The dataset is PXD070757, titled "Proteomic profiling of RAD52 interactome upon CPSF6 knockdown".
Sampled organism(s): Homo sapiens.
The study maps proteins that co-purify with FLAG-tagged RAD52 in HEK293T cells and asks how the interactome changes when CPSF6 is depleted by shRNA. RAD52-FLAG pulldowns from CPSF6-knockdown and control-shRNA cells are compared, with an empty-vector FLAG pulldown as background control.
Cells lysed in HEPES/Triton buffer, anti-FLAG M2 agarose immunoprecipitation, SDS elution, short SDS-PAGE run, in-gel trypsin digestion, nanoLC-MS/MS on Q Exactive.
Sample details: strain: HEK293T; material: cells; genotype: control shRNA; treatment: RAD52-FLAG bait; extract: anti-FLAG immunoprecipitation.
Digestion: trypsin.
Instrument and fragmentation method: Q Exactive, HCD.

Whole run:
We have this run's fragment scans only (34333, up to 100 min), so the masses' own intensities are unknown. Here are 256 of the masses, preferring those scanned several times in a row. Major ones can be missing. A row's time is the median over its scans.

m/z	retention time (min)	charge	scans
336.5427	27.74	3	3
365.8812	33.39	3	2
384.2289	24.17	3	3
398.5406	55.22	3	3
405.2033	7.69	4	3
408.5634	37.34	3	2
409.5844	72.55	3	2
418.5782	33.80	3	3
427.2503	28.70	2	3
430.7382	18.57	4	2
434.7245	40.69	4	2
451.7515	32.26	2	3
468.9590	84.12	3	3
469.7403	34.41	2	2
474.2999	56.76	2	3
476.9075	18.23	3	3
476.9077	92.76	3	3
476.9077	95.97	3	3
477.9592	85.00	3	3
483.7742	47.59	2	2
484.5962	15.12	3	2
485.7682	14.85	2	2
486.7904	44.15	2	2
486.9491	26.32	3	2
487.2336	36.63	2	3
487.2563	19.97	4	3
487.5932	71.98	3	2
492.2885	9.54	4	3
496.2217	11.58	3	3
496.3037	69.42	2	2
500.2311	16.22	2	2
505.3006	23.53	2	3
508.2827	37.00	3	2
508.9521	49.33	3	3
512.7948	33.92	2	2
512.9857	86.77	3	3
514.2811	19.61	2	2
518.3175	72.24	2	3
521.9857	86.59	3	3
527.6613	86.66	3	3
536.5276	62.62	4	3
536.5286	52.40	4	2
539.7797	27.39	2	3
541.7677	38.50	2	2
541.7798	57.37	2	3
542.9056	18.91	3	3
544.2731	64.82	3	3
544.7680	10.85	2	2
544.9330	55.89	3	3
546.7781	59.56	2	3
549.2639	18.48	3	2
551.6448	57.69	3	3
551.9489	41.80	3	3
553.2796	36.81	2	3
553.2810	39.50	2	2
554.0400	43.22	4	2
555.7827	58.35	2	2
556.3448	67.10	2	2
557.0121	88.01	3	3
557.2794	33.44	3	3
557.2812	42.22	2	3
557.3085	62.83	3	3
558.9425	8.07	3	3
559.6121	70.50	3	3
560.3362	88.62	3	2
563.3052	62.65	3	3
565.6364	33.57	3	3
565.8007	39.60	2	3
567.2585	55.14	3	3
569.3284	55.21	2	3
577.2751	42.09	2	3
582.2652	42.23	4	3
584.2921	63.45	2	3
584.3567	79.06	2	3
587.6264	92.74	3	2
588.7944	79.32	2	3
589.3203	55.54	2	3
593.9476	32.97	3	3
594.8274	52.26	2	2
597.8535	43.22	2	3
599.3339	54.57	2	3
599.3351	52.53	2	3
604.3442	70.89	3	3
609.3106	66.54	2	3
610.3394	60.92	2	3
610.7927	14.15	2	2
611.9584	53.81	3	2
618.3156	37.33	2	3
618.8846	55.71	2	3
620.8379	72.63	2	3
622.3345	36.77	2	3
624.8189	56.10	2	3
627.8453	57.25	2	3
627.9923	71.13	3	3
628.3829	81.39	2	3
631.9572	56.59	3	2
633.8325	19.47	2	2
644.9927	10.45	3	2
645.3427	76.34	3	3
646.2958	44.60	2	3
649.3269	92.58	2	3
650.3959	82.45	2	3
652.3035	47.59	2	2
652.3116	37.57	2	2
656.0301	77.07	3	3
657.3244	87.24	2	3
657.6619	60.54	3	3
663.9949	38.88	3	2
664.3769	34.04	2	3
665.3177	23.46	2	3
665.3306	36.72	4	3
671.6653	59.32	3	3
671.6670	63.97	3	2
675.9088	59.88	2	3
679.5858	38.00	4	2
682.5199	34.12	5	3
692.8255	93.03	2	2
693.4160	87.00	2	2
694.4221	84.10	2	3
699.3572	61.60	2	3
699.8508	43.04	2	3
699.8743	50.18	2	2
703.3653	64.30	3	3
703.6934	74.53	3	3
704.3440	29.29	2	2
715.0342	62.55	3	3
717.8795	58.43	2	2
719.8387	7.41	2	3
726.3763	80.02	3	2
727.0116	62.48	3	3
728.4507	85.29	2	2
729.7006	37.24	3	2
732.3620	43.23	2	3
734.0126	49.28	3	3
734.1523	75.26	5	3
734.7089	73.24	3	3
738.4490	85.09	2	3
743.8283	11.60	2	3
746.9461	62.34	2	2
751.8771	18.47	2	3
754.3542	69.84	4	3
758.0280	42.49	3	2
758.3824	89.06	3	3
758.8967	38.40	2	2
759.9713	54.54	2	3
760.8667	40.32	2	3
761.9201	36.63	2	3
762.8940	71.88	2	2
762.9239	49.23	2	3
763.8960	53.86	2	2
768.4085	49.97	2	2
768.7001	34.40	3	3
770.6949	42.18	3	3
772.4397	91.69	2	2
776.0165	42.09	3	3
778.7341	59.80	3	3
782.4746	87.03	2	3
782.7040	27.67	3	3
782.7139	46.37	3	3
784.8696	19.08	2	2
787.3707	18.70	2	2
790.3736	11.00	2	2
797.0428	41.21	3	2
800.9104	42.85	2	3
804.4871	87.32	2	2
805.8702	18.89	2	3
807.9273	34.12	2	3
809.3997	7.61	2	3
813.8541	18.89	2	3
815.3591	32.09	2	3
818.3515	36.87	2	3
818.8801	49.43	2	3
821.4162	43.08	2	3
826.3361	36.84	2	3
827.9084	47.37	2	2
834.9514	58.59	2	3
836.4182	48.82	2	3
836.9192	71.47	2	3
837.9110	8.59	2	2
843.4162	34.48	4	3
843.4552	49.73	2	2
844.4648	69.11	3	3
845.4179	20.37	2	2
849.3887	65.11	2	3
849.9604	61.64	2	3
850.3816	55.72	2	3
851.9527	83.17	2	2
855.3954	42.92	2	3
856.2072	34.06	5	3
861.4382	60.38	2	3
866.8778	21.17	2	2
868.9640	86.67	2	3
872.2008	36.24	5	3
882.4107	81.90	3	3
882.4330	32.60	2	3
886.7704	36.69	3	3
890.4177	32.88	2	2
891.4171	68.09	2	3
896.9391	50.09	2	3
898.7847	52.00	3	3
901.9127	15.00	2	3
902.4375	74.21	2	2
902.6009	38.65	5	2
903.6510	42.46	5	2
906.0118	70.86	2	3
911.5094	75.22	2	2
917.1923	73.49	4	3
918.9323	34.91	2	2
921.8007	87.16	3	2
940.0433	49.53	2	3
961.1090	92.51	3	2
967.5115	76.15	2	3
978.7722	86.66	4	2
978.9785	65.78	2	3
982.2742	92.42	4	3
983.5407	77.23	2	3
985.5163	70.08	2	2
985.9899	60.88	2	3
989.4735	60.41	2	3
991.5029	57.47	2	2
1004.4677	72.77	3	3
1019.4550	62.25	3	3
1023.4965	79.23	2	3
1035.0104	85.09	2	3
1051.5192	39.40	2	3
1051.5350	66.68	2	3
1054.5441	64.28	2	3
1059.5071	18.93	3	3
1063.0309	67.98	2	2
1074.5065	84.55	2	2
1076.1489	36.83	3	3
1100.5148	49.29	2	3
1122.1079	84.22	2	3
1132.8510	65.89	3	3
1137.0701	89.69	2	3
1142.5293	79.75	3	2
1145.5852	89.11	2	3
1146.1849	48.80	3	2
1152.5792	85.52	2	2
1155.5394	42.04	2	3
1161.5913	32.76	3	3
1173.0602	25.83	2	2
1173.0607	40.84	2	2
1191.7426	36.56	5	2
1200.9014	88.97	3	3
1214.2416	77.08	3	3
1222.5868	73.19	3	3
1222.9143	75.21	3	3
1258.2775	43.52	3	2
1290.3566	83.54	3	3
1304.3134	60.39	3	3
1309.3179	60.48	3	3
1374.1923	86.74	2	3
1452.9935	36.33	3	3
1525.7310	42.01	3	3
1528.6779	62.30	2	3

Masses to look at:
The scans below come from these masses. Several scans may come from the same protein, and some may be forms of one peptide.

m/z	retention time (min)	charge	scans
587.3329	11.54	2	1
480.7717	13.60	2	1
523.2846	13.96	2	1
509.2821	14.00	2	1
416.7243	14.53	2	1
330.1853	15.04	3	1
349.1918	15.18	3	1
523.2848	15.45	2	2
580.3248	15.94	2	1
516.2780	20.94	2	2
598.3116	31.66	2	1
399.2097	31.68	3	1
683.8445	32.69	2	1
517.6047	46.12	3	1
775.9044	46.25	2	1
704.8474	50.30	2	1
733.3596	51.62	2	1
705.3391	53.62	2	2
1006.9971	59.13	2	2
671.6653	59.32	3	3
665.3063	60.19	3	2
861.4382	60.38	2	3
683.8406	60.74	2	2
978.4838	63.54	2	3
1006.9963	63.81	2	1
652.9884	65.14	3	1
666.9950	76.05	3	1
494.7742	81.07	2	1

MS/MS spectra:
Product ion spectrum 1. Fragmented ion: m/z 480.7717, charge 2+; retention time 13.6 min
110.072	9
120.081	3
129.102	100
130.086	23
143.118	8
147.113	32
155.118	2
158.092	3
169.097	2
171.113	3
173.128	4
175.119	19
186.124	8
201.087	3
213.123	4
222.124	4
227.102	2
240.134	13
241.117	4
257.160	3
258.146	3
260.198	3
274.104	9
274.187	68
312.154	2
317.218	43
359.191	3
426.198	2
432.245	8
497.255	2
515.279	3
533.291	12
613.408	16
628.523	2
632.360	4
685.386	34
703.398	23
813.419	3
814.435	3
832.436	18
Sequences that fit:
  KEAVTDGLK (0.99)
Protein: DNA repair protein RAD52 homolog (RAD52, P43351)
Fragment annotation:
mz,ion
129.10,y1-H2O+
130.09,y1-NH3+
143.12,internal-AV-CO
147.11,y1+
171.11,internal-AV
201.09,internal-EA
240.13,b2-H2O+
241.12,b2-NH3+
258.15,b2+
260.20,y2+
274.10,internal-TDG
312.15,b3-NH3+
317.22,y3+
432.25,y4+
515.28,y5-H2O+
533.29,y5+
632.36,y6+
685.39,y7-H2O+
703.40,y7+
814.44,b8+
832.44,y8+

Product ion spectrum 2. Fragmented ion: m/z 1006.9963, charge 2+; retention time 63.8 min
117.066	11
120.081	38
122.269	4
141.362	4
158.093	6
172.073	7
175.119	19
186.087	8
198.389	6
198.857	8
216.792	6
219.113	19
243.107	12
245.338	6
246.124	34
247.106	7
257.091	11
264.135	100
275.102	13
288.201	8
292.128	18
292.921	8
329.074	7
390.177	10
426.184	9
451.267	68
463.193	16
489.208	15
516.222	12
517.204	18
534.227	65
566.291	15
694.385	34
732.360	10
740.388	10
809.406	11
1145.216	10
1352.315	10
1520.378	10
Sequences that fit:
  (cam)-SFGNALGNC(cam)ILDKDYLR (0.70)
Protein: DNA repair protein RAD52 homolog (RAD52, P43351), if the peptide is right
Fragment annotation:
mz,ion
117.07,a1+
120.08,immonium F
158.09,y1-NH3+
172.07,internal-GN
175.12,y1+
186.09,internal-NA
243.11,internal-GNA
264.14,a2+
288.20,y2+
292.13,b2+
390.18,internal-FGNA
451.27,y3+
463.19,b4+
516.22,b5-H2O+
517.20,b5-NH3+
534.23,b5+
566.29,y4+
694.39,y5+
740.39,y12++
809.41,y6+

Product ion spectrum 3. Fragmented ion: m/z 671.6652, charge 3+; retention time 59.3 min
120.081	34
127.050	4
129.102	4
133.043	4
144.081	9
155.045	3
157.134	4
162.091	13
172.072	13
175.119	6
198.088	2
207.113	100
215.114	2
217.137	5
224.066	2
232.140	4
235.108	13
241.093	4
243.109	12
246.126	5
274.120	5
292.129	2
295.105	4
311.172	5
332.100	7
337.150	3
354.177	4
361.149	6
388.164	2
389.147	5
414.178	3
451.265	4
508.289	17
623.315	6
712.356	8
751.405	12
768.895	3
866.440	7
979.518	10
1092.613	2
Sequences that fit:
  SFGNALGNC(cam)ILDKD(cam)YLR (0.60)
Protein: DNA repair protein RAD52 homolog (RAD52, P43351), if the peptide is right
Fragment annotation:
mz,ion
120.08,immonium F
133.04,immonium C(cam)
172.07,internal-GN
175.12,y1+
207.11,a2+
235.11,b2+
243.11,internal-GNA
274.12,b3-H2O+
292.13,b3+
332.10,internal-GNC(cam)
388.16,b4-H2O+
389.15,b4-NH3+
451.27,y3+
623.32,y4+
712.36,y11++
751.41,y5+
768.90,y12++
866.44,y6+
979.52,y7+
1092.61,y8+

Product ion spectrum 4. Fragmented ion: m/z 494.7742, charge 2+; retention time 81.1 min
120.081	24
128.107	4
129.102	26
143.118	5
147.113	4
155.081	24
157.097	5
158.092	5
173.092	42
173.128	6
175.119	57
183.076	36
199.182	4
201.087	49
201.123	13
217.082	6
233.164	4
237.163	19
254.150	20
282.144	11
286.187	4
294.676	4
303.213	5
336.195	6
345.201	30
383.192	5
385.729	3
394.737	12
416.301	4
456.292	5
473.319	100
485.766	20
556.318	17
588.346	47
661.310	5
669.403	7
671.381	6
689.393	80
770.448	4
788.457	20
Sequences that fit:
  EAVTDGLKR (0.99)
Protein: DNA repair protein RAD52 homolog (RAD52, P43351)
Fragment annotation:
mz,ion
158.09,y1-NH3+
173.09,a2+
173.13,internal-VT-CO
175.12,y1+
183.08,b2-H2O+
201.09,b2+
201.12,internal-VT
217.08,internal-TD
237.16,y4++
282.14,b3-H2O+
286.19,y2-NH3+
294.68,y5++
303.21,y2+
336.20,y6-H2O++
345.20,y6++
383.19,b4-H2O+
385.73,y7-H2O++
394.74,y7++
416.30,y3+
456.29,y4-NH3+
473.32,y4+
485.77,prec-H2O++
588.35,y5+
671.38,y6-H2O+
689.39,y6+
770.45,y7-H2O+
788.46,y7+

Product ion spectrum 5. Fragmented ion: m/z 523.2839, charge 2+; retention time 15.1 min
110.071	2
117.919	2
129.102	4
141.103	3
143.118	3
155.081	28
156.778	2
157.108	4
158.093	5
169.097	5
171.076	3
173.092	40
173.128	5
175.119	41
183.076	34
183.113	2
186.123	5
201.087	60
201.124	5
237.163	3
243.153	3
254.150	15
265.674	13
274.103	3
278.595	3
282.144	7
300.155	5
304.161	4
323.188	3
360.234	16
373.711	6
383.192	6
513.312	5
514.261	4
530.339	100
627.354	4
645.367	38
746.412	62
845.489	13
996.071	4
Against scan 4, this peptide measures about 57.02 Da heavier. The peaks in common include scan 4's b2+ and y1+. Moved by the same mass, divided by the ion's charge: scan 4's y2+ to 360.23, y4+ to 530.34, y4++ to 265.67, y5+ to 645.37, y5++ to 323.19.
Sequences that fit:
  EAVTDGLK(cam)R (0.90)
Protein: DNA repair protein RAD52 homolog (RAD52, P43351)
Fragment annotation:
mz,ion
157.11,y1-H2O+
158.09,y1-NH3+
173.09,a2+
173.13,internal-VT-CO
175.12,y1+
183.08,b2-H2O+
183.11,internal-VT-H2O
201.09,b2+
201.12,internal-VT
265.67,y4++
274.10,internal-TDG
282.14,b3-H2O+
300.16,b3+
323.19,y5++
360.23,y2+
373.71,y6++
383.19,b4-H2O+
513.31,y4-NH3+
530.34,y4+
627.35,y5-H2O+
645.37,y5+
746.41,y6+
845.49,y7+

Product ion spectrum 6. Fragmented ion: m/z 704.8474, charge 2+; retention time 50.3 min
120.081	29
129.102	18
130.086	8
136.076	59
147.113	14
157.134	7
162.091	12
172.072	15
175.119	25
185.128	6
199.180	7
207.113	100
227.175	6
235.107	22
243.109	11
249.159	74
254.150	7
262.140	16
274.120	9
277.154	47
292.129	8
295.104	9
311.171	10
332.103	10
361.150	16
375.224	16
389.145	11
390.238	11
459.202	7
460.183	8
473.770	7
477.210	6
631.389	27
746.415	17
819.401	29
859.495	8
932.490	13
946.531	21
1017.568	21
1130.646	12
Sequences that fit:
  SFGNALGNC(cam)ILDK (0.99)
Protein: DNA repair protein RAD52 homolog (RAD52, P43351)
Fragment annotation:
mz,ion
120.08,immonium F
129.10,y1-H2O+
130.09,y1-NH3+
147.11,y1+
207.11,a2+
235.11,b2+
243.11,internal-GNA
262.14,y2+
274.12,b3-H2O+
292.13,b3+
332.10,internal-GNC(cam)
375.22,y3+
389.15,b4-NH3+
459.20,b5-H2O+
460.18,b5-NH3+
477.21,b5+
819.40,y7+
932.49,y8+

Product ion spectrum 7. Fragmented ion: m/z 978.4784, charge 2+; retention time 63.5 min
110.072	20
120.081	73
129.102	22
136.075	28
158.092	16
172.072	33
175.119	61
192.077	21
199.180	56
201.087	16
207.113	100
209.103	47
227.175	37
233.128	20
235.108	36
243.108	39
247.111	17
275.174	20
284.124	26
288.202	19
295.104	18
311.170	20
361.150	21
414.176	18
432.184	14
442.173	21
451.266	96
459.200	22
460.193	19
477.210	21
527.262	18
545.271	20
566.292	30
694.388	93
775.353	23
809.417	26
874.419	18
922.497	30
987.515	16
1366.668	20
Against scan 6, this peptide measures about 547.26 Da heavier. Recurring here: scan 6's b2+ and b5+. Moved by the same mass: that scan's y1+ to 694.39 (y5+ here), y2+ to 809.42 (y6+ here), y3+ to 922.50 (y7+ here), y7+ to 1366.67 (y11+ here).
Sequences that fit:
  SFGNALGNC(cam)ILDKDYLR (0.90)
Protein: DNA repair protein RAD52 homolog (RAD52, P43351)
Fragment annotation:
mz,ion
120.08,immonium F
136.08,immonium Y
158.09,y1-NH3+
172.07,internal-GN
175.12,y1+
199.18,internal-IL-CO
207.11,a2+
227.18,internal-IL
235.11,b2+
243.11,internal-GNA
288.20,y2+
451.27,y3+
459.20,b5-H2O+
477.21,b5+
566.29,y4+
694.39,y5+
809.42,y6+
922.50,y7+
1366.67,y11+

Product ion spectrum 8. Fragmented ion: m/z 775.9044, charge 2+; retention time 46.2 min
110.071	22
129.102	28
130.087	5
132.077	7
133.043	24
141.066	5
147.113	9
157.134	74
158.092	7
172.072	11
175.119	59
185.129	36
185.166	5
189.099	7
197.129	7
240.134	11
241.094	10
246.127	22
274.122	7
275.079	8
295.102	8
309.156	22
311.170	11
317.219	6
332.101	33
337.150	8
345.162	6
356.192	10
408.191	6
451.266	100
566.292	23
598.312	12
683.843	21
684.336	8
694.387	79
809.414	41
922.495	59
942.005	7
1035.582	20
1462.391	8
Against scan 7, this peptide measures about 405.15 Da lighter. The peaks in common include that scan's y1+, y3+, y4+, y5+, y6+ and y7+.
Sequences that fit:
  ALGNC(cam)ILDKDYLR (0.99)
Protein: DNA repair protein RAD52 homolog (RAD52, P43351)
Fragment annotation:
mz,ion
133.04,immonium C(cam)
157.13,a2+
158.09,y1-NH3+
172.07,internal-GN
175.12,y1+
185.13,b2+
246.13,internal-C(cam)I-CO
274.12,internal-C(cam)I
275.08,internal-NC(cam)
332.10,internal-GNC(cam)
356.19,b4+
451.27,y3+
566.29,y4+
598.31,y9++
683.84,y11++
694.39,y5+
809.41,y6+
922.50,y7+
1035.58,y8+

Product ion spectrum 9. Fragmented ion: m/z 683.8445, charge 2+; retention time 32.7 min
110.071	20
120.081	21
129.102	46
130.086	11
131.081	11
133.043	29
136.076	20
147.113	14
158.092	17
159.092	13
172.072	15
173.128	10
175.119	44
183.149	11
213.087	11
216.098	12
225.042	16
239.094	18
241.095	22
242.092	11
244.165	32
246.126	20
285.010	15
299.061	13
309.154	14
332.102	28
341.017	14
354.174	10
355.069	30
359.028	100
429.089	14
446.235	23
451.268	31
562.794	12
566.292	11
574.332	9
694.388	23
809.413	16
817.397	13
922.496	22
Relative to scan 8, the neutral mass is about 184.12 Da lighter. The peaks in common include scan 8's y1+, y3+, y4+, y5+, y6+ and y7+. Shifted by that mass: scan 8's b4+ to 172.07 (b2+ here).
Sequences that fit:
  GNC(cam)ILDKDYLR (0.99)
Protein: DNA repair protein RAD52 homolog (RAD52, P43351)
Fragment annotation:
mz,ion
133.04,immonium C(cam)
136.08,immonium Y
158.09,y1-NH3+
172.07,b2+
175.12,y1+
332.10,b3+
451.27,y3+
566.29,y4+
694.39,y5+
809.41,y6+
922.50,y7+

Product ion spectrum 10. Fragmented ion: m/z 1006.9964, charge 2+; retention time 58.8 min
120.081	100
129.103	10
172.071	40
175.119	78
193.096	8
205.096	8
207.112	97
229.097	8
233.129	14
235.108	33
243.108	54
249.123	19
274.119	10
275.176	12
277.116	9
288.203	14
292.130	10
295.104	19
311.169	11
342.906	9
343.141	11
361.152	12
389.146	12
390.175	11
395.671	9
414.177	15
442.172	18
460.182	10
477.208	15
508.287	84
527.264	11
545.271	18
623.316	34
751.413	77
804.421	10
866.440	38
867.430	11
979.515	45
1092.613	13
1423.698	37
Sequences that fit:
  SFGNALGNC(cam)ILDKD(cam)YLR (0.30)
Protein: DNA repair protein RAD52 homolog (RAD52, P43351), if the peptide is right
Fragment annotation:
mz,ion
120.08,immonium F
172.07,internal-GN
175.12,y1+
205.10,internal-FG
207.11,a2+
235.11,b2+
243.11,internal-GNA
274.12,b3-H2O+
288.20,y2+
292.13,b3+
389.15,b4-NH3+
390.18,internal-FGNA
460.18,b5-NH3+
477.21,b5+
623.32,y4+
751.41,y5+
804.42,y13++
866.44,y6+
979.52,y7+
1092.61,y8+
1423.70,y11+

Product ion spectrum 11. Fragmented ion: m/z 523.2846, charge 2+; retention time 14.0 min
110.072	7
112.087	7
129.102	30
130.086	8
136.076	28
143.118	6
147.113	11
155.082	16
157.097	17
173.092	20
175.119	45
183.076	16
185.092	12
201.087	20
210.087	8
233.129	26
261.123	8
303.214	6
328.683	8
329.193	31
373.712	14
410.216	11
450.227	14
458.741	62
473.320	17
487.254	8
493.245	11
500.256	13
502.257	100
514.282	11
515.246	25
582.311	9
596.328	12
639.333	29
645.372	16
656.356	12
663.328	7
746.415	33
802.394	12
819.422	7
Same precursor as scan 5. A modification may sit on another residue here, which would move the fragments between the two sites. Shared peaks include scan 5's b2+, y1+, y5+, y6+ and y6++.
Sequences that fit:
  EAVTD(cam)GLKR (0.75)
Protein: DNA repair protein RAD52 homolog (RAD52, P43351), if the peptide is right
Fragment annotation:
mz,ion
112.09,immonium R-NH3
173.09,a2+
175.12,y1+
183.08,b2-H2O+
201.09,b2+
303.21,y2+
373.71,y6++
473.32,y4+
514.28,prec-H2O++
645.37,y5+
746.42,y6+

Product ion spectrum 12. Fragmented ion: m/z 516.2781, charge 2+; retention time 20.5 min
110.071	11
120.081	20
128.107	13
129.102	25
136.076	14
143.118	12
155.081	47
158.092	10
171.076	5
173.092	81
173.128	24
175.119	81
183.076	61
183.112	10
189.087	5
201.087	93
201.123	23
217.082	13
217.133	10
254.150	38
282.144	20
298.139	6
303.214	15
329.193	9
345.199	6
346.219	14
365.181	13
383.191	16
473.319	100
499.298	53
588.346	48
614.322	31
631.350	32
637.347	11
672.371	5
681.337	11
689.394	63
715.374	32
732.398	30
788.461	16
Sequences that fit: none found

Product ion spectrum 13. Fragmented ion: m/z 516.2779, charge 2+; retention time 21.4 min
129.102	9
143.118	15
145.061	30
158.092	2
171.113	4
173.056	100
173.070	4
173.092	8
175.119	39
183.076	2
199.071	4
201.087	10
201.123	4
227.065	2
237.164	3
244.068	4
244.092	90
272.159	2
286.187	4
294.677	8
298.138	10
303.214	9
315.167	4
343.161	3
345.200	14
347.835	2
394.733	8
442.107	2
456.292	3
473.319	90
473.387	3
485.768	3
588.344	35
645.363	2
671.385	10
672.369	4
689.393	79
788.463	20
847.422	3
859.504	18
Against scan 4, the neutral mass is about 43.01 Da heavier. Shared peaks include that scan's y4+, y4++, y5+, y5++, y6+, y6++, y7+ and y7++. Shifted by that mass: scan 4's b2+ to 244.09.
Sequences that fit:
  (carb)-EAVTDGLKR (0.90)
Protein: DNA repair protein RAD52 homolog (RAD52, P43351)
Fragment annotation:
mz,ion
143.12,internal-AV-CO
145.06,a1+
158.09,y1-NH3+
171.11,internal-AV
173.06,b1+
175.12,y1+
201.12,internal-VT
237.16,y4++
244.09,b2+
272.16,internal-AVT
286.19,y2-NH3+
294.68,y5++
303.21,y2+
315.17,a3+
343.16,b3+
345.20,y6++
394.73,y7++
456.29,y4-NH3+
473.32,y4+
588.34,y5+
671.39,y6-H2O+
672.37,y6-NH3+
689.39,y6+
788.46,y7+
859.50,y8+

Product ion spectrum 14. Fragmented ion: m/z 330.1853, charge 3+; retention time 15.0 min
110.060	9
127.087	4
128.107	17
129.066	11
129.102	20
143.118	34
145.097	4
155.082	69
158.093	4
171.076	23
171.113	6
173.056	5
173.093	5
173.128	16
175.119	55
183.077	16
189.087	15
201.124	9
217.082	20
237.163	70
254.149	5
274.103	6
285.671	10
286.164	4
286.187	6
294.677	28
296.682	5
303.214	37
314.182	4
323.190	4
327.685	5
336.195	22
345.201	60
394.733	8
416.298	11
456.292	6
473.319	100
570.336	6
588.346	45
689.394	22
The same neutral mass as scan 4, at another charge, but 66 min earlier. Shared peaks include scan 4's y3+, y4+, y4++, y5+, y5++, y6+, y6++ and y7++.
Sequences that fit:
  EAVTDGLKR (0.99)
Protein: DNA repair protein RAD52 homolog (RAD52, P43351)
Fragment annotation:
mz,ion
143.12,internal-AV-CO
158.09,y1-NH3+
171.11,internal-AV
173.06,internal-DG
173.09,a2+
173.13,internal-VT-CO
175.12,y1+
183.08,b2-H2O+
189.09,internal-TD-CO
201.12,internal-VT
217.08,internal-TD
237.16,y4++
274.10,internal-TDG
285.67,y5-H2O++
286.16,y5-NH3++
286.19,y2-NH3+
294.68,y5++
303.21,y2+
336.20,y6-H2O++
345.20,y6++
394.73,y7++
416.30,y3+
456.29,y4-NH3+
473.32,y4+
570.34,y5-H2O+
588.35,y5+
689.39,y6+

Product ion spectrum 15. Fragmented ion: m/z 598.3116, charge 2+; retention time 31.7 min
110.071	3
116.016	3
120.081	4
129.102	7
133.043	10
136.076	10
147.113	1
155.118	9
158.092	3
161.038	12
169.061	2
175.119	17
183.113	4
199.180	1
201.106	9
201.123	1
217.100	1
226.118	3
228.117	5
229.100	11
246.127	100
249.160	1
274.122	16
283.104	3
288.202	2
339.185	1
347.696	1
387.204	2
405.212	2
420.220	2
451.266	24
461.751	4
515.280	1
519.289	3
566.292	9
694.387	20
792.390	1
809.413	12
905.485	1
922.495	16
Against scan 9, the neutral mass is about 171.07 Da lighter. Recurring here: scan 9's y1+, y3+, y4+, y5+, y6+ and y7+.
Sequences that fit:
  C(cam)ILDKDYLR (0.99)
Protein: DNA repair protein RAD52 homolog (RAD52, P43351)
Fragment annotation:
mz,ion
133.04,a1+
136.08,immonium Y
158.09,y1-NH3+
175.12,y1+
246.13,a2+
274.12,b2+
288.20,y2+
339.19,y5-NH3++
347.70,y5++
387.20,b3+
405.21,y6++
451.27,y3+
461.75,y7++
566.29,y4+
694.39,y5+
792.39,y6-NH3+
809.41,y6+
922.50,y7+

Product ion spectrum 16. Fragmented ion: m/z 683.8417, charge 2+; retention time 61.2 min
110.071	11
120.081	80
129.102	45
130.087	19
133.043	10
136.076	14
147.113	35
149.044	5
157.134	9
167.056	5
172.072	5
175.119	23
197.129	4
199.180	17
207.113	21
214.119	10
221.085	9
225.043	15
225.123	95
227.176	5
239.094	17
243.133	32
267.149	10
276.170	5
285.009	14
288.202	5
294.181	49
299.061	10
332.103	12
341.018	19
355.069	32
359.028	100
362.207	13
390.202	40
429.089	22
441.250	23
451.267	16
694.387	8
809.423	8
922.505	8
The same precursor as scan 9, but 29 min later. Shared peaks include scan 9's b2+, b3+, y1+, y3+, y5+, y6+ and y7+.
Sequences that fit:
  GNC(cam)ILDKDYLR (0.90)
Protein: DNA repair protein RAD52 homolog (RAD52, P43351)
Fragment annotation:
mz,ion
133.04,immonium C(cam)
136.08,immonium Y
172.07,b2+
175.12,y1+
288.20,y2+
332.10,b3+
451.27,y3+
694.39,y5+
809.42,y6+
922.51,y7+

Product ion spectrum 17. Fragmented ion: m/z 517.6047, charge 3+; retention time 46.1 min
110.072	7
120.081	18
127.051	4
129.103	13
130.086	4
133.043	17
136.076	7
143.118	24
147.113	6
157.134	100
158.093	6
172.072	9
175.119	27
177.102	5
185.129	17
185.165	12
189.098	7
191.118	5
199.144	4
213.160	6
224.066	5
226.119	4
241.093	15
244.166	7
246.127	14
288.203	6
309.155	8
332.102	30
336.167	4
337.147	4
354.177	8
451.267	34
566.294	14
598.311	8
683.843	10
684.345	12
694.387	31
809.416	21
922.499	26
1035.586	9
Same neutral mass as scan 8, at another charge and at about the same time. Recurring here: scan 8's y3+, y4+, y5+, y6+, y7+, y8+, y9++ and y11++.
Sequences that fit:
  ALGNC(cam)ILDKDYLR (0.99)
Protein: DNA repair protein RAD52 homolog (RAD52, P43351)
Fragment annotation:
mz,ion
133.04,immonium C(cam)
136.08,immonium Y
157.13,a2+
158.09,y1-NH3+
172.07,internal-GN
175.12,y1+
185.13,b2+
288.20,y2+
332.10,internal-GNC(cam)
451.27,y3+
566.29,y4+
598.31,y9++
683.84,y11++
684.35,y11++ isotope
694.39,y5+
809.42,y6+
922.50,y7+
1035.59,y8+

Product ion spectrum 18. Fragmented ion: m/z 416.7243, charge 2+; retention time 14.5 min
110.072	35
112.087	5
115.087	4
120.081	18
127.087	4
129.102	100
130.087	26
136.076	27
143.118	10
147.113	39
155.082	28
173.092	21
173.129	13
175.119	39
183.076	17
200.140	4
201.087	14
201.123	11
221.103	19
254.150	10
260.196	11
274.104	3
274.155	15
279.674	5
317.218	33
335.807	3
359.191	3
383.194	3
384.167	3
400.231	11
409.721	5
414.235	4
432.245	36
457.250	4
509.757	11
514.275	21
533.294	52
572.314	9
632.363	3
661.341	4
Against scan 1, this peptide measures about 128.09 Da lighter. Recurring here: scan 1's y1+, y2+, y3+, y4+, y5+ and y6+.
Sequences that fit:
  EAVTDGLK (0.99)
Protein: DNA repair protein RAD52 homolog (RAD52, P43351)
Fragment annotation:
mz,ion
129.10,y1-H2O+
130.09,y1-NH3+
147.11,y1+
173.09,a2+
183.08,b2-H2O+
201.09,b2+
260.20,y2+
274.10,internal-TDG
317.22,y3+
383.19,b4-H2O+
414.24,y4-H2O+
432.25,y4+
533.29,y5+
632.36,y6+

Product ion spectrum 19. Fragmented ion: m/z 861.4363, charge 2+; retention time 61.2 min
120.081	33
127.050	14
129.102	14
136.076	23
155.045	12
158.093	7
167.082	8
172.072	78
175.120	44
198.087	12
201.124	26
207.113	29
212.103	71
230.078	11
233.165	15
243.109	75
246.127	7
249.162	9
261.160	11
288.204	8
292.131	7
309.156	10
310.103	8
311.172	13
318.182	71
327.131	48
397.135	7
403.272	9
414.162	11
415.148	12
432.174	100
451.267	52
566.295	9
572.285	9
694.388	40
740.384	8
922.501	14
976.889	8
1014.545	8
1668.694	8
Relative to scan 8, the neutral mass is about 171.06 Da heavier. Shared peaks include scan 8's y1+, y3+, y4+, y5+ and y7+.
Sequences that fit:
  GNALGNC(cam)ILDKDYLR (0.99)
Protein: DNA repair protein RAD52 homolog (RAD52, P43351)
Fragment annotation:
mz,ion
136.08,immonium Y
155.05,b2-NH3+
158.09,y1-NH3+
172.07,b2+
175.12,y1+
243.11,b3+
288.20,y2+
451.27,y3+
566.30,y4+
694.39,y5+
740.38,y12++
922.50,y7+

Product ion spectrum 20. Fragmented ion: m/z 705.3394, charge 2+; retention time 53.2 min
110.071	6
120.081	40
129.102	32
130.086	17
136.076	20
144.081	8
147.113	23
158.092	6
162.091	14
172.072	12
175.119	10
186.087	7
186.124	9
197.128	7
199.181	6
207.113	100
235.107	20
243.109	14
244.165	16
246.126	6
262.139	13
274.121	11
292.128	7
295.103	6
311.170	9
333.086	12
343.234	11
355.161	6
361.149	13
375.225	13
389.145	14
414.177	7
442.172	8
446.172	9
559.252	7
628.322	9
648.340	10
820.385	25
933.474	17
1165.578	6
Relative to scan 6, the neutral mass is about 0.98 Da heavier. Recurring here: that scan's b2+, b3+, y1+, y2+ and y3+. Moved by the same mass: that scan's y7+ to 820.39, y8+ to 933.47.
Sequences that fit:
  SFGNALGN(deam)C(cam)ILDK (0.98)
Protein: DNA repair protein RAD52 homolog (RAD52, P43351)
Fragment annotation:
mz,ion
120.08,immonium F
129.10,y1-H2O+
130.09,y1-NH3+
147.11,y1+
158.09,internal-NA-CO
172.07,internal-GN
186.09,internal-NA
207.11,a2+
235.11,b2+
243.11,internal-GNA
262.14,y2+
274.12,b3-H2O+
292.13,b3+
333.09,internal-GN(deam)C(cam)
375.23,y3+
389.15,b4-NH3+
446.17,internal-LGN(deam)C(cam)
648.34,y5+
820.39,y7+
933.47,y8+

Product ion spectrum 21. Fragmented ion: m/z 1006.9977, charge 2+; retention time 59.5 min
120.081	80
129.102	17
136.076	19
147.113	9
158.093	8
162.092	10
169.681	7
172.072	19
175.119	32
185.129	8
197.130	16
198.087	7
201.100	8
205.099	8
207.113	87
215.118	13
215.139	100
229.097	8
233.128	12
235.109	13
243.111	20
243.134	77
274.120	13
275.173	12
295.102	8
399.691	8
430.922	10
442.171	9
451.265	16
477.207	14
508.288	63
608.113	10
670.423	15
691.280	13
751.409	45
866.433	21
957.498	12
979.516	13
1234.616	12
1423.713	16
Sequences that fit:
  SFGNALGNC(cam)ILDK(cam)DYLR (0.40)
  SFGNALGNC(cam)ILDKD(cam)YLR (0.30)
These differ only in where the modification sits.
Protein: DNA repair protein RAD52 homolog (RAD52, P43351), if the peptide is right
Fragment annotation for the first candidate:
mz,ion
120.08,immonium F
136.08,immonium Y
158.09,y1-NH3+
172.07,internal-GN
175.12,y1+
185.13,internal-AL
205.10,internal-FG
207.11,a2+
235.11,b2+
243.11,internal-GNA
274.12,b3-H2O+
451.27,y3+
477.21,b5+
751.41,y5+
866.43,y6+
979.52,y7+
1234.62,y9-H2O+
1423.71,y11+

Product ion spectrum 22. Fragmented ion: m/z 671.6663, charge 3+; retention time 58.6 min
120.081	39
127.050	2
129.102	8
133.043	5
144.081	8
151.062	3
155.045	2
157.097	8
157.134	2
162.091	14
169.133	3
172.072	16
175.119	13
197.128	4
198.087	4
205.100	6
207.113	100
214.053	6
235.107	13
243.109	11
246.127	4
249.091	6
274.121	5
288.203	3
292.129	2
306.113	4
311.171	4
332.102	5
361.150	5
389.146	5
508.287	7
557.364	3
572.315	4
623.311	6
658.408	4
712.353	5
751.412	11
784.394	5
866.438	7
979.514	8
Sequences that fit:
  SFGNALGNC(cam)ILDKD(cam)YLR (0.45)
Protein: DNA repair protein RAD52 homolog (RAD52, P43351), if the peptide is right
Fragment annotation:
mz,ion
120.08,immonium F
133.04,immonium C(cam)
172.07,internal-GN
175.12,y1+
207.11,a2+
235.11,b2+
243.11,internal-GNA
274.12,b3-H2O+
288.20,y2+
292.13,b3+
332.10,internal-GNC(cam)
389.15,b4-NH3+
623.31,y4+
712.35,y11++
751.41,y5+
866.44,y6+
979.51,y7+

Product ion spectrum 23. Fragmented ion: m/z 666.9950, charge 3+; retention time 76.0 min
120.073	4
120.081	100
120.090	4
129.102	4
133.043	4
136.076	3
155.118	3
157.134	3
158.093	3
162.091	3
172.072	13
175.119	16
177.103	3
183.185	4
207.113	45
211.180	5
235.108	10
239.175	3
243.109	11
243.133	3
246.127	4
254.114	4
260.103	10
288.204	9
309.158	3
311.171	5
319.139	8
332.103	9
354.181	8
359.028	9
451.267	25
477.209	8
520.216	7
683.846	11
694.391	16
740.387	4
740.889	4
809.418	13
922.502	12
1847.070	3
Relative to scan 7, this peptide measures about 43.02 Da heavier. Shared peaks include that scan's y1+, y2+, y3+, y5+, y6+ and y7+.
Sequences that fit:
  (carb)-SFGNALGNC(cam)ILDKDYLR (0.85)
Protein: DNA repair protein RAD52 homolog (RAD52, P43351)
Fragment annotation:
mz,ion
120.08,immonium F
133.04,immonium C(cam)
136.08,immonium Y
158.09,y1-NH3+
172.07,internal-GN
175.12,y1+
243.11,internal-GNA
260.10,b2-H2O+
288.20,y2+
319.14,internal-FGN
332.10,internal-GNC(cam)
451.27,y3+
520.22,b5+
683.85,y11++
694.39,y5+
740.39,y12++
740.89,y12++ isotope
809.42,y6+
922.50,y7+

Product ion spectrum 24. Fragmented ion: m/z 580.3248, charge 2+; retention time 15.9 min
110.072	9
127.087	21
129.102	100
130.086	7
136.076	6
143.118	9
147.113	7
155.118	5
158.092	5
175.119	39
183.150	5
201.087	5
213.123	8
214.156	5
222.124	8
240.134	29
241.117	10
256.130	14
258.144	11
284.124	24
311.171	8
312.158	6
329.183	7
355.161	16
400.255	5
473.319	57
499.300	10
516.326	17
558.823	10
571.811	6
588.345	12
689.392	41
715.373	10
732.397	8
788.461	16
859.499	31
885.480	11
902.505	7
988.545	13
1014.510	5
Against scan 13, the neutral mass is about 128.09 Da heavier. Shared peaks include that scan's y1+, y4+, y5+, y6+, y7+ and y8+.
Sequences that fit:
  (carb)-KEAVTDGLKR (0.50)
  KEAVTDGLK(carb)R (0.20)
These differ only in where the modification sits.
Protein: DNA repair protein RAD52 homolog (RAD52, P43351), if the peptide is right
Fragment annotation for the first candidate:
mz,ion
158.09,y1-NH3+
175.12,y1+
201.09,internal-EA
284.12,b2-NH3+
355.16,b3-NH3+
473.32,y4+
571.81,prec-NH3++
588.35,y5+
689.39,y6+
788.46,y7+
859.50,y8+
988.55,y9+

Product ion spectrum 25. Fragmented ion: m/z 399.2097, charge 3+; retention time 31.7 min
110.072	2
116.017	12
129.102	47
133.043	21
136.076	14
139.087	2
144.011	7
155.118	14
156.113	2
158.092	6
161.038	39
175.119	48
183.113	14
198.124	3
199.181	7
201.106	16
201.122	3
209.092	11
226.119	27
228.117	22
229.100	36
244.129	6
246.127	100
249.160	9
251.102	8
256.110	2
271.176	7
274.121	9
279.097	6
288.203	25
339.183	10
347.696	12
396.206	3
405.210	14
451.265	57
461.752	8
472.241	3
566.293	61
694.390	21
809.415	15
Same neutral mass as scan 15, in a different charge state and at about the same time. Recurring here: scan 15's y2+, y3+, y4+, y5+, y5++, y6+, y6++ and y7++.
Sequences that fit:
  C(cam)ILDKDYLR (0.99)
Protein: DNA repair protein RAD52 homolog (RAD52, P43351)
Fragment annotation:
mz,ion
133.04,a1+
136.08,immonium Y
158.09,y1-NH3+
175.12,y1+
244.13,internal-DK
246.13,a2+
251.10,internal-DY-CO
256.11,b2-H2O+
271.18,y2-NH3+
274.12,b2+
279.10,internal-DY
288.20,y2+
339.18,y5-NH3++
347.70,y5++
396.21,y6-H2O++
405.21,y6++
451.27,y3+
461.75,y7++
472.24,internal-LDKD
566.29,y4+
694.39,y5+
809.42,y6+

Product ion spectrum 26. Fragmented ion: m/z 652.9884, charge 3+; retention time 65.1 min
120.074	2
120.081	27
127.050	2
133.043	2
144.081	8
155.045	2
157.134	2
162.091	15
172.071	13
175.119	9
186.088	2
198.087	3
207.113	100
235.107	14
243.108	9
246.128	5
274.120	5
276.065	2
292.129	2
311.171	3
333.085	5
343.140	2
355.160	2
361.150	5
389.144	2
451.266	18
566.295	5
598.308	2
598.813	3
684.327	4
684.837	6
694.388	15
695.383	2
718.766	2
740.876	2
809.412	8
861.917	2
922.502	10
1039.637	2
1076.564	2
Relative to scan 7, this peptide measures about 1.00 Da heavier. Recurring here: scan 7's b2+, y1+, y3+, y4+, y5+, y6+ and y7+.
Sequences that fit:
  SFGNALGN(deam)C(cam)ILDKDYLR (0.95)
Protein: DNA repair protein RAD52 homolog (RAD52, P43351)
Fragment annotation:
mz,ion
120.08,immonium F
133.04,immonium C(cam)
172.07,internal-GN
175.12,y1+
186.09,internal-NA
207.11,a2+
235.11,b2+
243.11,internal-GNA
274.12,b3-H2O+
276.07,internal-N(deam)C(cam)
292.13,b3+
333.09,internal-GN(deam)C(cam)
389.14,b4-NH3+
451.27,y3+
566.30,y4+
598.31,y9++
598.81,y9++ isotope
684.33,y11++
694.39,y5+
740.88,y12++
809.41,y6+
861.92,y15++
922.50,y7+

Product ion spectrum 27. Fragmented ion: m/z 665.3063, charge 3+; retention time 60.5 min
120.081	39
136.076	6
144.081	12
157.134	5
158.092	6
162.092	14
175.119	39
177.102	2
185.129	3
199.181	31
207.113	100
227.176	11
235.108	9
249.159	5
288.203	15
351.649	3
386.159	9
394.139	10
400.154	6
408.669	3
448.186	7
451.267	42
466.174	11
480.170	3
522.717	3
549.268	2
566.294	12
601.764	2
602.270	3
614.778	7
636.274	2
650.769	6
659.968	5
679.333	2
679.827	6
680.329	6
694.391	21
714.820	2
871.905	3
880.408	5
Sequences that fit:
  SFGNALGNC(cam)ILDKDYLR and a calcium ion in place of two protons (+37.947 Da), position not fixed by the fragments (0.40)
Protein: DNA repair protein RAD52 homolog (RAD52, P43351), if the peptide is right
Fragment annotation:
mz,ion
120.08,immonium F
136.08,immonium Y
157.13,internal-AL-CO
158.09,y1-NH3+
175.12,y1+
185.13,internal-AL
199.18,internal-IL-CO
207.11,a2+
227.18,internal-IL
235.11,b2+
288.20,y2+
451.27,y3+
549.27,y4-NH3+
566.29,y4+
694.39,y5+
714.82,b13++
880.41,y15++

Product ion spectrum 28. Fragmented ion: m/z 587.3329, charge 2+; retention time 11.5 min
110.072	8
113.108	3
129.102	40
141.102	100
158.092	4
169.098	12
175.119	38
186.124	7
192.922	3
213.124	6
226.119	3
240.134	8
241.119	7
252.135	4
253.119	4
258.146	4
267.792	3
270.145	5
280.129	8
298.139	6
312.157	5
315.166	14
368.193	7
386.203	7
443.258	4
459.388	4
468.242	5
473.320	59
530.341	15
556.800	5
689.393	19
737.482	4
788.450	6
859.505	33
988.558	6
Against scan 14, the neutral mass is about 185.12 Da heavier. The peaks in common include that scan's y1+, y4+ and y6+.
Sequences that fit:
  (cam)-KEAVTDGLKR (0.80)
  K(cam)EAVTDGLKR (0.10)
These differ only in where the modification sits.
Protein: DNA repair protein RAD52 homolog (RAD52, P43351)
Fragment annotation for the first candidate:
mz,ion
158.09,y1-NH3+
175.12,y1+
186.12,b1+
298.14,b2-NH3+
315.17,b2+
368.19,b3-H2O+
386.20,b3+
468.24,b4-NH3+
473.32,y4+
689.39,y6+
859.51,y8+

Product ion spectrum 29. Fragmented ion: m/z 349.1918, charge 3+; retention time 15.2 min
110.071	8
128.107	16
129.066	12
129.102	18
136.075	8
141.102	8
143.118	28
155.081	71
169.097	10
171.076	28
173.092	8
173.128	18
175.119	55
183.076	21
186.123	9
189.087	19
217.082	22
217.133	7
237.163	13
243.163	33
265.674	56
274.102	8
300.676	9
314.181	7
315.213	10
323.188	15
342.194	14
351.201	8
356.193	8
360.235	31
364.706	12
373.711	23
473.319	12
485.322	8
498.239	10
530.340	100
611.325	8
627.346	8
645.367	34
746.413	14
Same neutral mass as scan 5, at another charge and at about the same time. Shared peaks include scan 5's y1+, y2+, y4+, y4++, y5+, y5++, y6+ and y6++.
Sequences that fit:
  EAVTDGLK(cam)R (0.90)
Protein: DNA repair protein RAD52 homolog (RAD52, P43351)
Fragment annotation:
mz,ion
173.09,a2+
175.12,y1+
183.08,b2-H2O+
189.09,internal-TD-CO
217.08,internal-TD
237.16,y3++
265.67,y4++
274.10,internal-TDG
314.18,y5-H2O++
323.19,y5++
360.24,y2+
364.71,y6-H2O++
373.71,y6++
473.32,y3+
530.34,y4+
645.37,y5+
746.41,y6+

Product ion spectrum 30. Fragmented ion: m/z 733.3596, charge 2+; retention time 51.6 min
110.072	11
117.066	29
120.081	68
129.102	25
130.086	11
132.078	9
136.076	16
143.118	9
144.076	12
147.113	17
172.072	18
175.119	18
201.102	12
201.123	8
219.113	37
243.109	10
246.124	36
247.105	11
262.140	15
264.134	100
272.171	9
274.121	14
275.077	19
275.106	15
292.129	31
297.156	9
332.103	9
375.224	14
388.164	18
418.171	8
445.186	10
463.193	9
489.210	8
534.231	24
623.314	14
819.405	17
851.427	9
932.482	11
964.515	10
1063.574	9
Against scan 6, the neutral mass is about 57.02 Da heavier. Shared peaks include that scan's y1+, y2+, y3+, y7+ and y8+. Moved by the same mass: that scan's b2+ to 292.13, b5+ to 534.23.
Sequences that fit:
  (cam)-SFGNALGNC(cam)ILDK (0.70)
Protein: DNA repair protein RAD52 homolog (RAD52, P43351), if the peptide is right
Fragment annotation:
mz,ion
117.07,a1+
120.08,immonium F
129.10,y1-H2O+
130.09,y1-NH3+
144.08,internal-GN-CO
147.11,y1+
172.07,internal-GN
243.11,internal-GNA
262.14,y2+
264.13,a2+
274.12,b2-H2O+
292.13,b2+
332.10,internal-GNC(cam)
375.22,y3+
388.16,internal-NC(cam)I
445.19,b4-H2O+
463.19,b4+
534.23,b5+
819.41,y7+
932.48,y8+

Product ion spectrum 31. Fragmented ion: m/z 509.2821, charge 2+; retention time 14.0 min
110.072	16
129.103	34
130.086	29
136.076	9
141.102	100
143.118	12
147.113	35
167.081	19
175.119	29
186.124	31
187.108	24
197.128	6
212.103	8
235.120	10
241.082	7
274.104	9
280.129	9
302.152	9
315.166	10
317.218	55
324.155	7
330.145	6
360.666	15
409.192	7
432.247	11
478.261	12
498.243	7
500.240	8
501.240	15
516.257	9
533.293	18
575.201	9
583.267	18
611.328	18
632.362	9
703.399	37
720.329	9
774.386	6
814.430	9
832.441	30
Compared with scan 1, this peptide measures about 57.02 Da heavier. Shared peaks include that scan's y1+, y3+, y4+, y5+, y6+, y7+ and y8+. Moved by the same mass: that scan's b2+ to 315.17.
Sequences that fit:
  (cam)-KEAVTDGLK (0.80)
  K(cam)EAVTDGLK (0.10)
These differ only in where the modification sits.
Protein: DNA repair protein RAD52 homolog (RAD52, P43351)
Fragment annotation for the first candidate:
mz,ion
129.10,y1-H2O+
130.09,y1-NH3+
147.11,y1+
186.12,b1+
274.10,internal-TDG
315.17,b2+
317.22,y3+
432.25,y4+
533.29,y5+
632.36,y6+
703.40,y7+
814.43,y8-H2O+
832.44,y8+

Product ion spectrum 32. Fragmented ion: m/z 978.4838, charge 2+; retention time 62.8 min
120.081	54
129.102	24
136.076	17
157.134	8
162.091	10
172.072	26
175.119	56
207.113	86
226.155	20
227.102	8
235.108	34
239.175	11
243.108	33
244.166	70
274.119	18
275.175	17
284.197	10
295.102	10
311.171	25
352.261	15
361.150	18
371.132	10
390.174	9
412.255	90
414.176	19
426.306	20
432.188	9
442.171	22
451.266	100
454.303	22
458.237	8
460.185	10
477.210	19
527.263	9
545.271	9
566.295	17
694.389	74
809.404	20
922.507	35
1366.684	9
Same precursor as scan 7. Recurring here: that scan's b5+, y1+, y3+, y4+, y5+, y6+, y7+ and y11+.
Sequences that fit:
  SFGNALGNC(cam)ILDKDYLR (0.99)
Protein: DNA repair protein RAD52 homolog (RAD52, P43351)
Fragment annotation:
mz,ion
120.08,immonium F
136.08,immonium Y
172.07,internal-GN
175.12,y1+
207.11,a2+
235.11,b2+
243.11,internal-GNA
274.12,b3-H2O+
390.17,internal-FGNA
451.27,y3+
460.19,b5-NH3+
477.21,b5+
566.30,y4+
694.39,y5+
809.40,y6+
922.51,y7+
1366.68,y11+

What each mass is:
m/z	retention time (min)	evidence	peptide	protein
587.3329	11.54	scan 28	(cam)-KEAVTDGLKR (site uncertain)	RAD52
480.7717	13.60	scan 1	KEAVTDGLK	RAD52
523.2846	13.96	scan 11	EAVTD(cam)GLKR (uncertain)	RAD52, if the peptide is right
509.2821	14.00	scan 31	(cam)-KEAVTDGLK (site uncertain)	RAD52
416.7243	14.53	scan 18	EAVTDGLK	RAD52
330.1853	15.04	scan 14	EAVTDGLKR	RAD52
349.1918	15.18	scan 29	EAVTDGLK(cam)R	RAD52
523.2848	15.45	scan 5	EAVTDGLK(cam)R	RAD52
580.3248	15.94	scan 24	(carb)-KEAVTDGLKR (uncertain)	RAD52, if the peptide is right
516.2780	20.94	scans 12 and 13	(carb)-EAVTDGLKR	RAD52
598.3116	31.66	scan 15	C(cam)ILDKDYLR	RAD52
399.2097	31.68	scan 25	C(cam)ILDKDYLR	RAD52
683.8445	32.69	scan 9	GNC(cam)ILDKDYLR	RAD52
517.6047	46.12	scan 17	ALGNC(cam)ILDKDYLR	RAD52
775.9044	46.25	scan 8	ALGNC(cam)ILDKDYLR	RAD52
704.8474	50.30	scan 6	SFGNALGNC(cam)ILDK	RAD52
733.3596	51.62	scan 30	(cam)-SFGNALGNC(cam)ILDK (uncertain)	RAD52, if the peptide is right
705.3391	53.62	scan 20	SFGNALGN(deam)C(cam)ILDK	RAD52
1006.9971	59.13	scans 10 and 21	SFGNALGNC(cam)ILDK(cam)DYLR (only a guess)	RAD52, if the peptide is right
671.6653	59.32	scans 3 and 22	SFGNALGNC(cam)ILDKD(cam)YLR (uncertain)	RAD52, if the peptide is right
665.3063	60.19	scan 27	SFGNALGNC(cam)ILDKDYLR, carrying a calcium ion in place of two protons (+37.947 Da) at an undetermined site (only a guess)	RAD52, if the peptide is right
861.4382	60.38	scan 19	GNALGNC(cam)ILDKDYLR	RAD52
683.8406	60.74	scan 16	GNC(cam)ILDKDYLR	RAD52
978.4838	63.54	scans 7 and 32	SFGNALGNC(cam)ILDKDYLR	RAD52
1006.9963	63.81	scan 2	(cam)-SFGNALGNC(cam)ILDKDYLR (uncertain)	RAD52, if the peptide is right
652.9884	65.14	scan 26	SFGNALGN(deam)C(cam)ILDKDYLR	RAD52
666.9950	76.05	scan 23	(carb)-SFGNALGNC(cam)ILDKDYLR	RAD52
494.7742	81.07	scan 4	EAVTDGLKR	RAD52

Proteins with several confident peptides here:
- Scans 1, 4, 5, 6, 7, 8, 9, 13, 14, 15, 16, 17, 18, 19, 20, 23, 25, 26, 28, 29, 31 and 32: 10 peptides of DNA repair protein RAD52 homolog (RAD52, P43351). These scans cover residues 144-153 and 157-173 of its 418 residues. Scans 2, 3, 10, 11, 21, 22, 24, 27 and 30 may belong here too.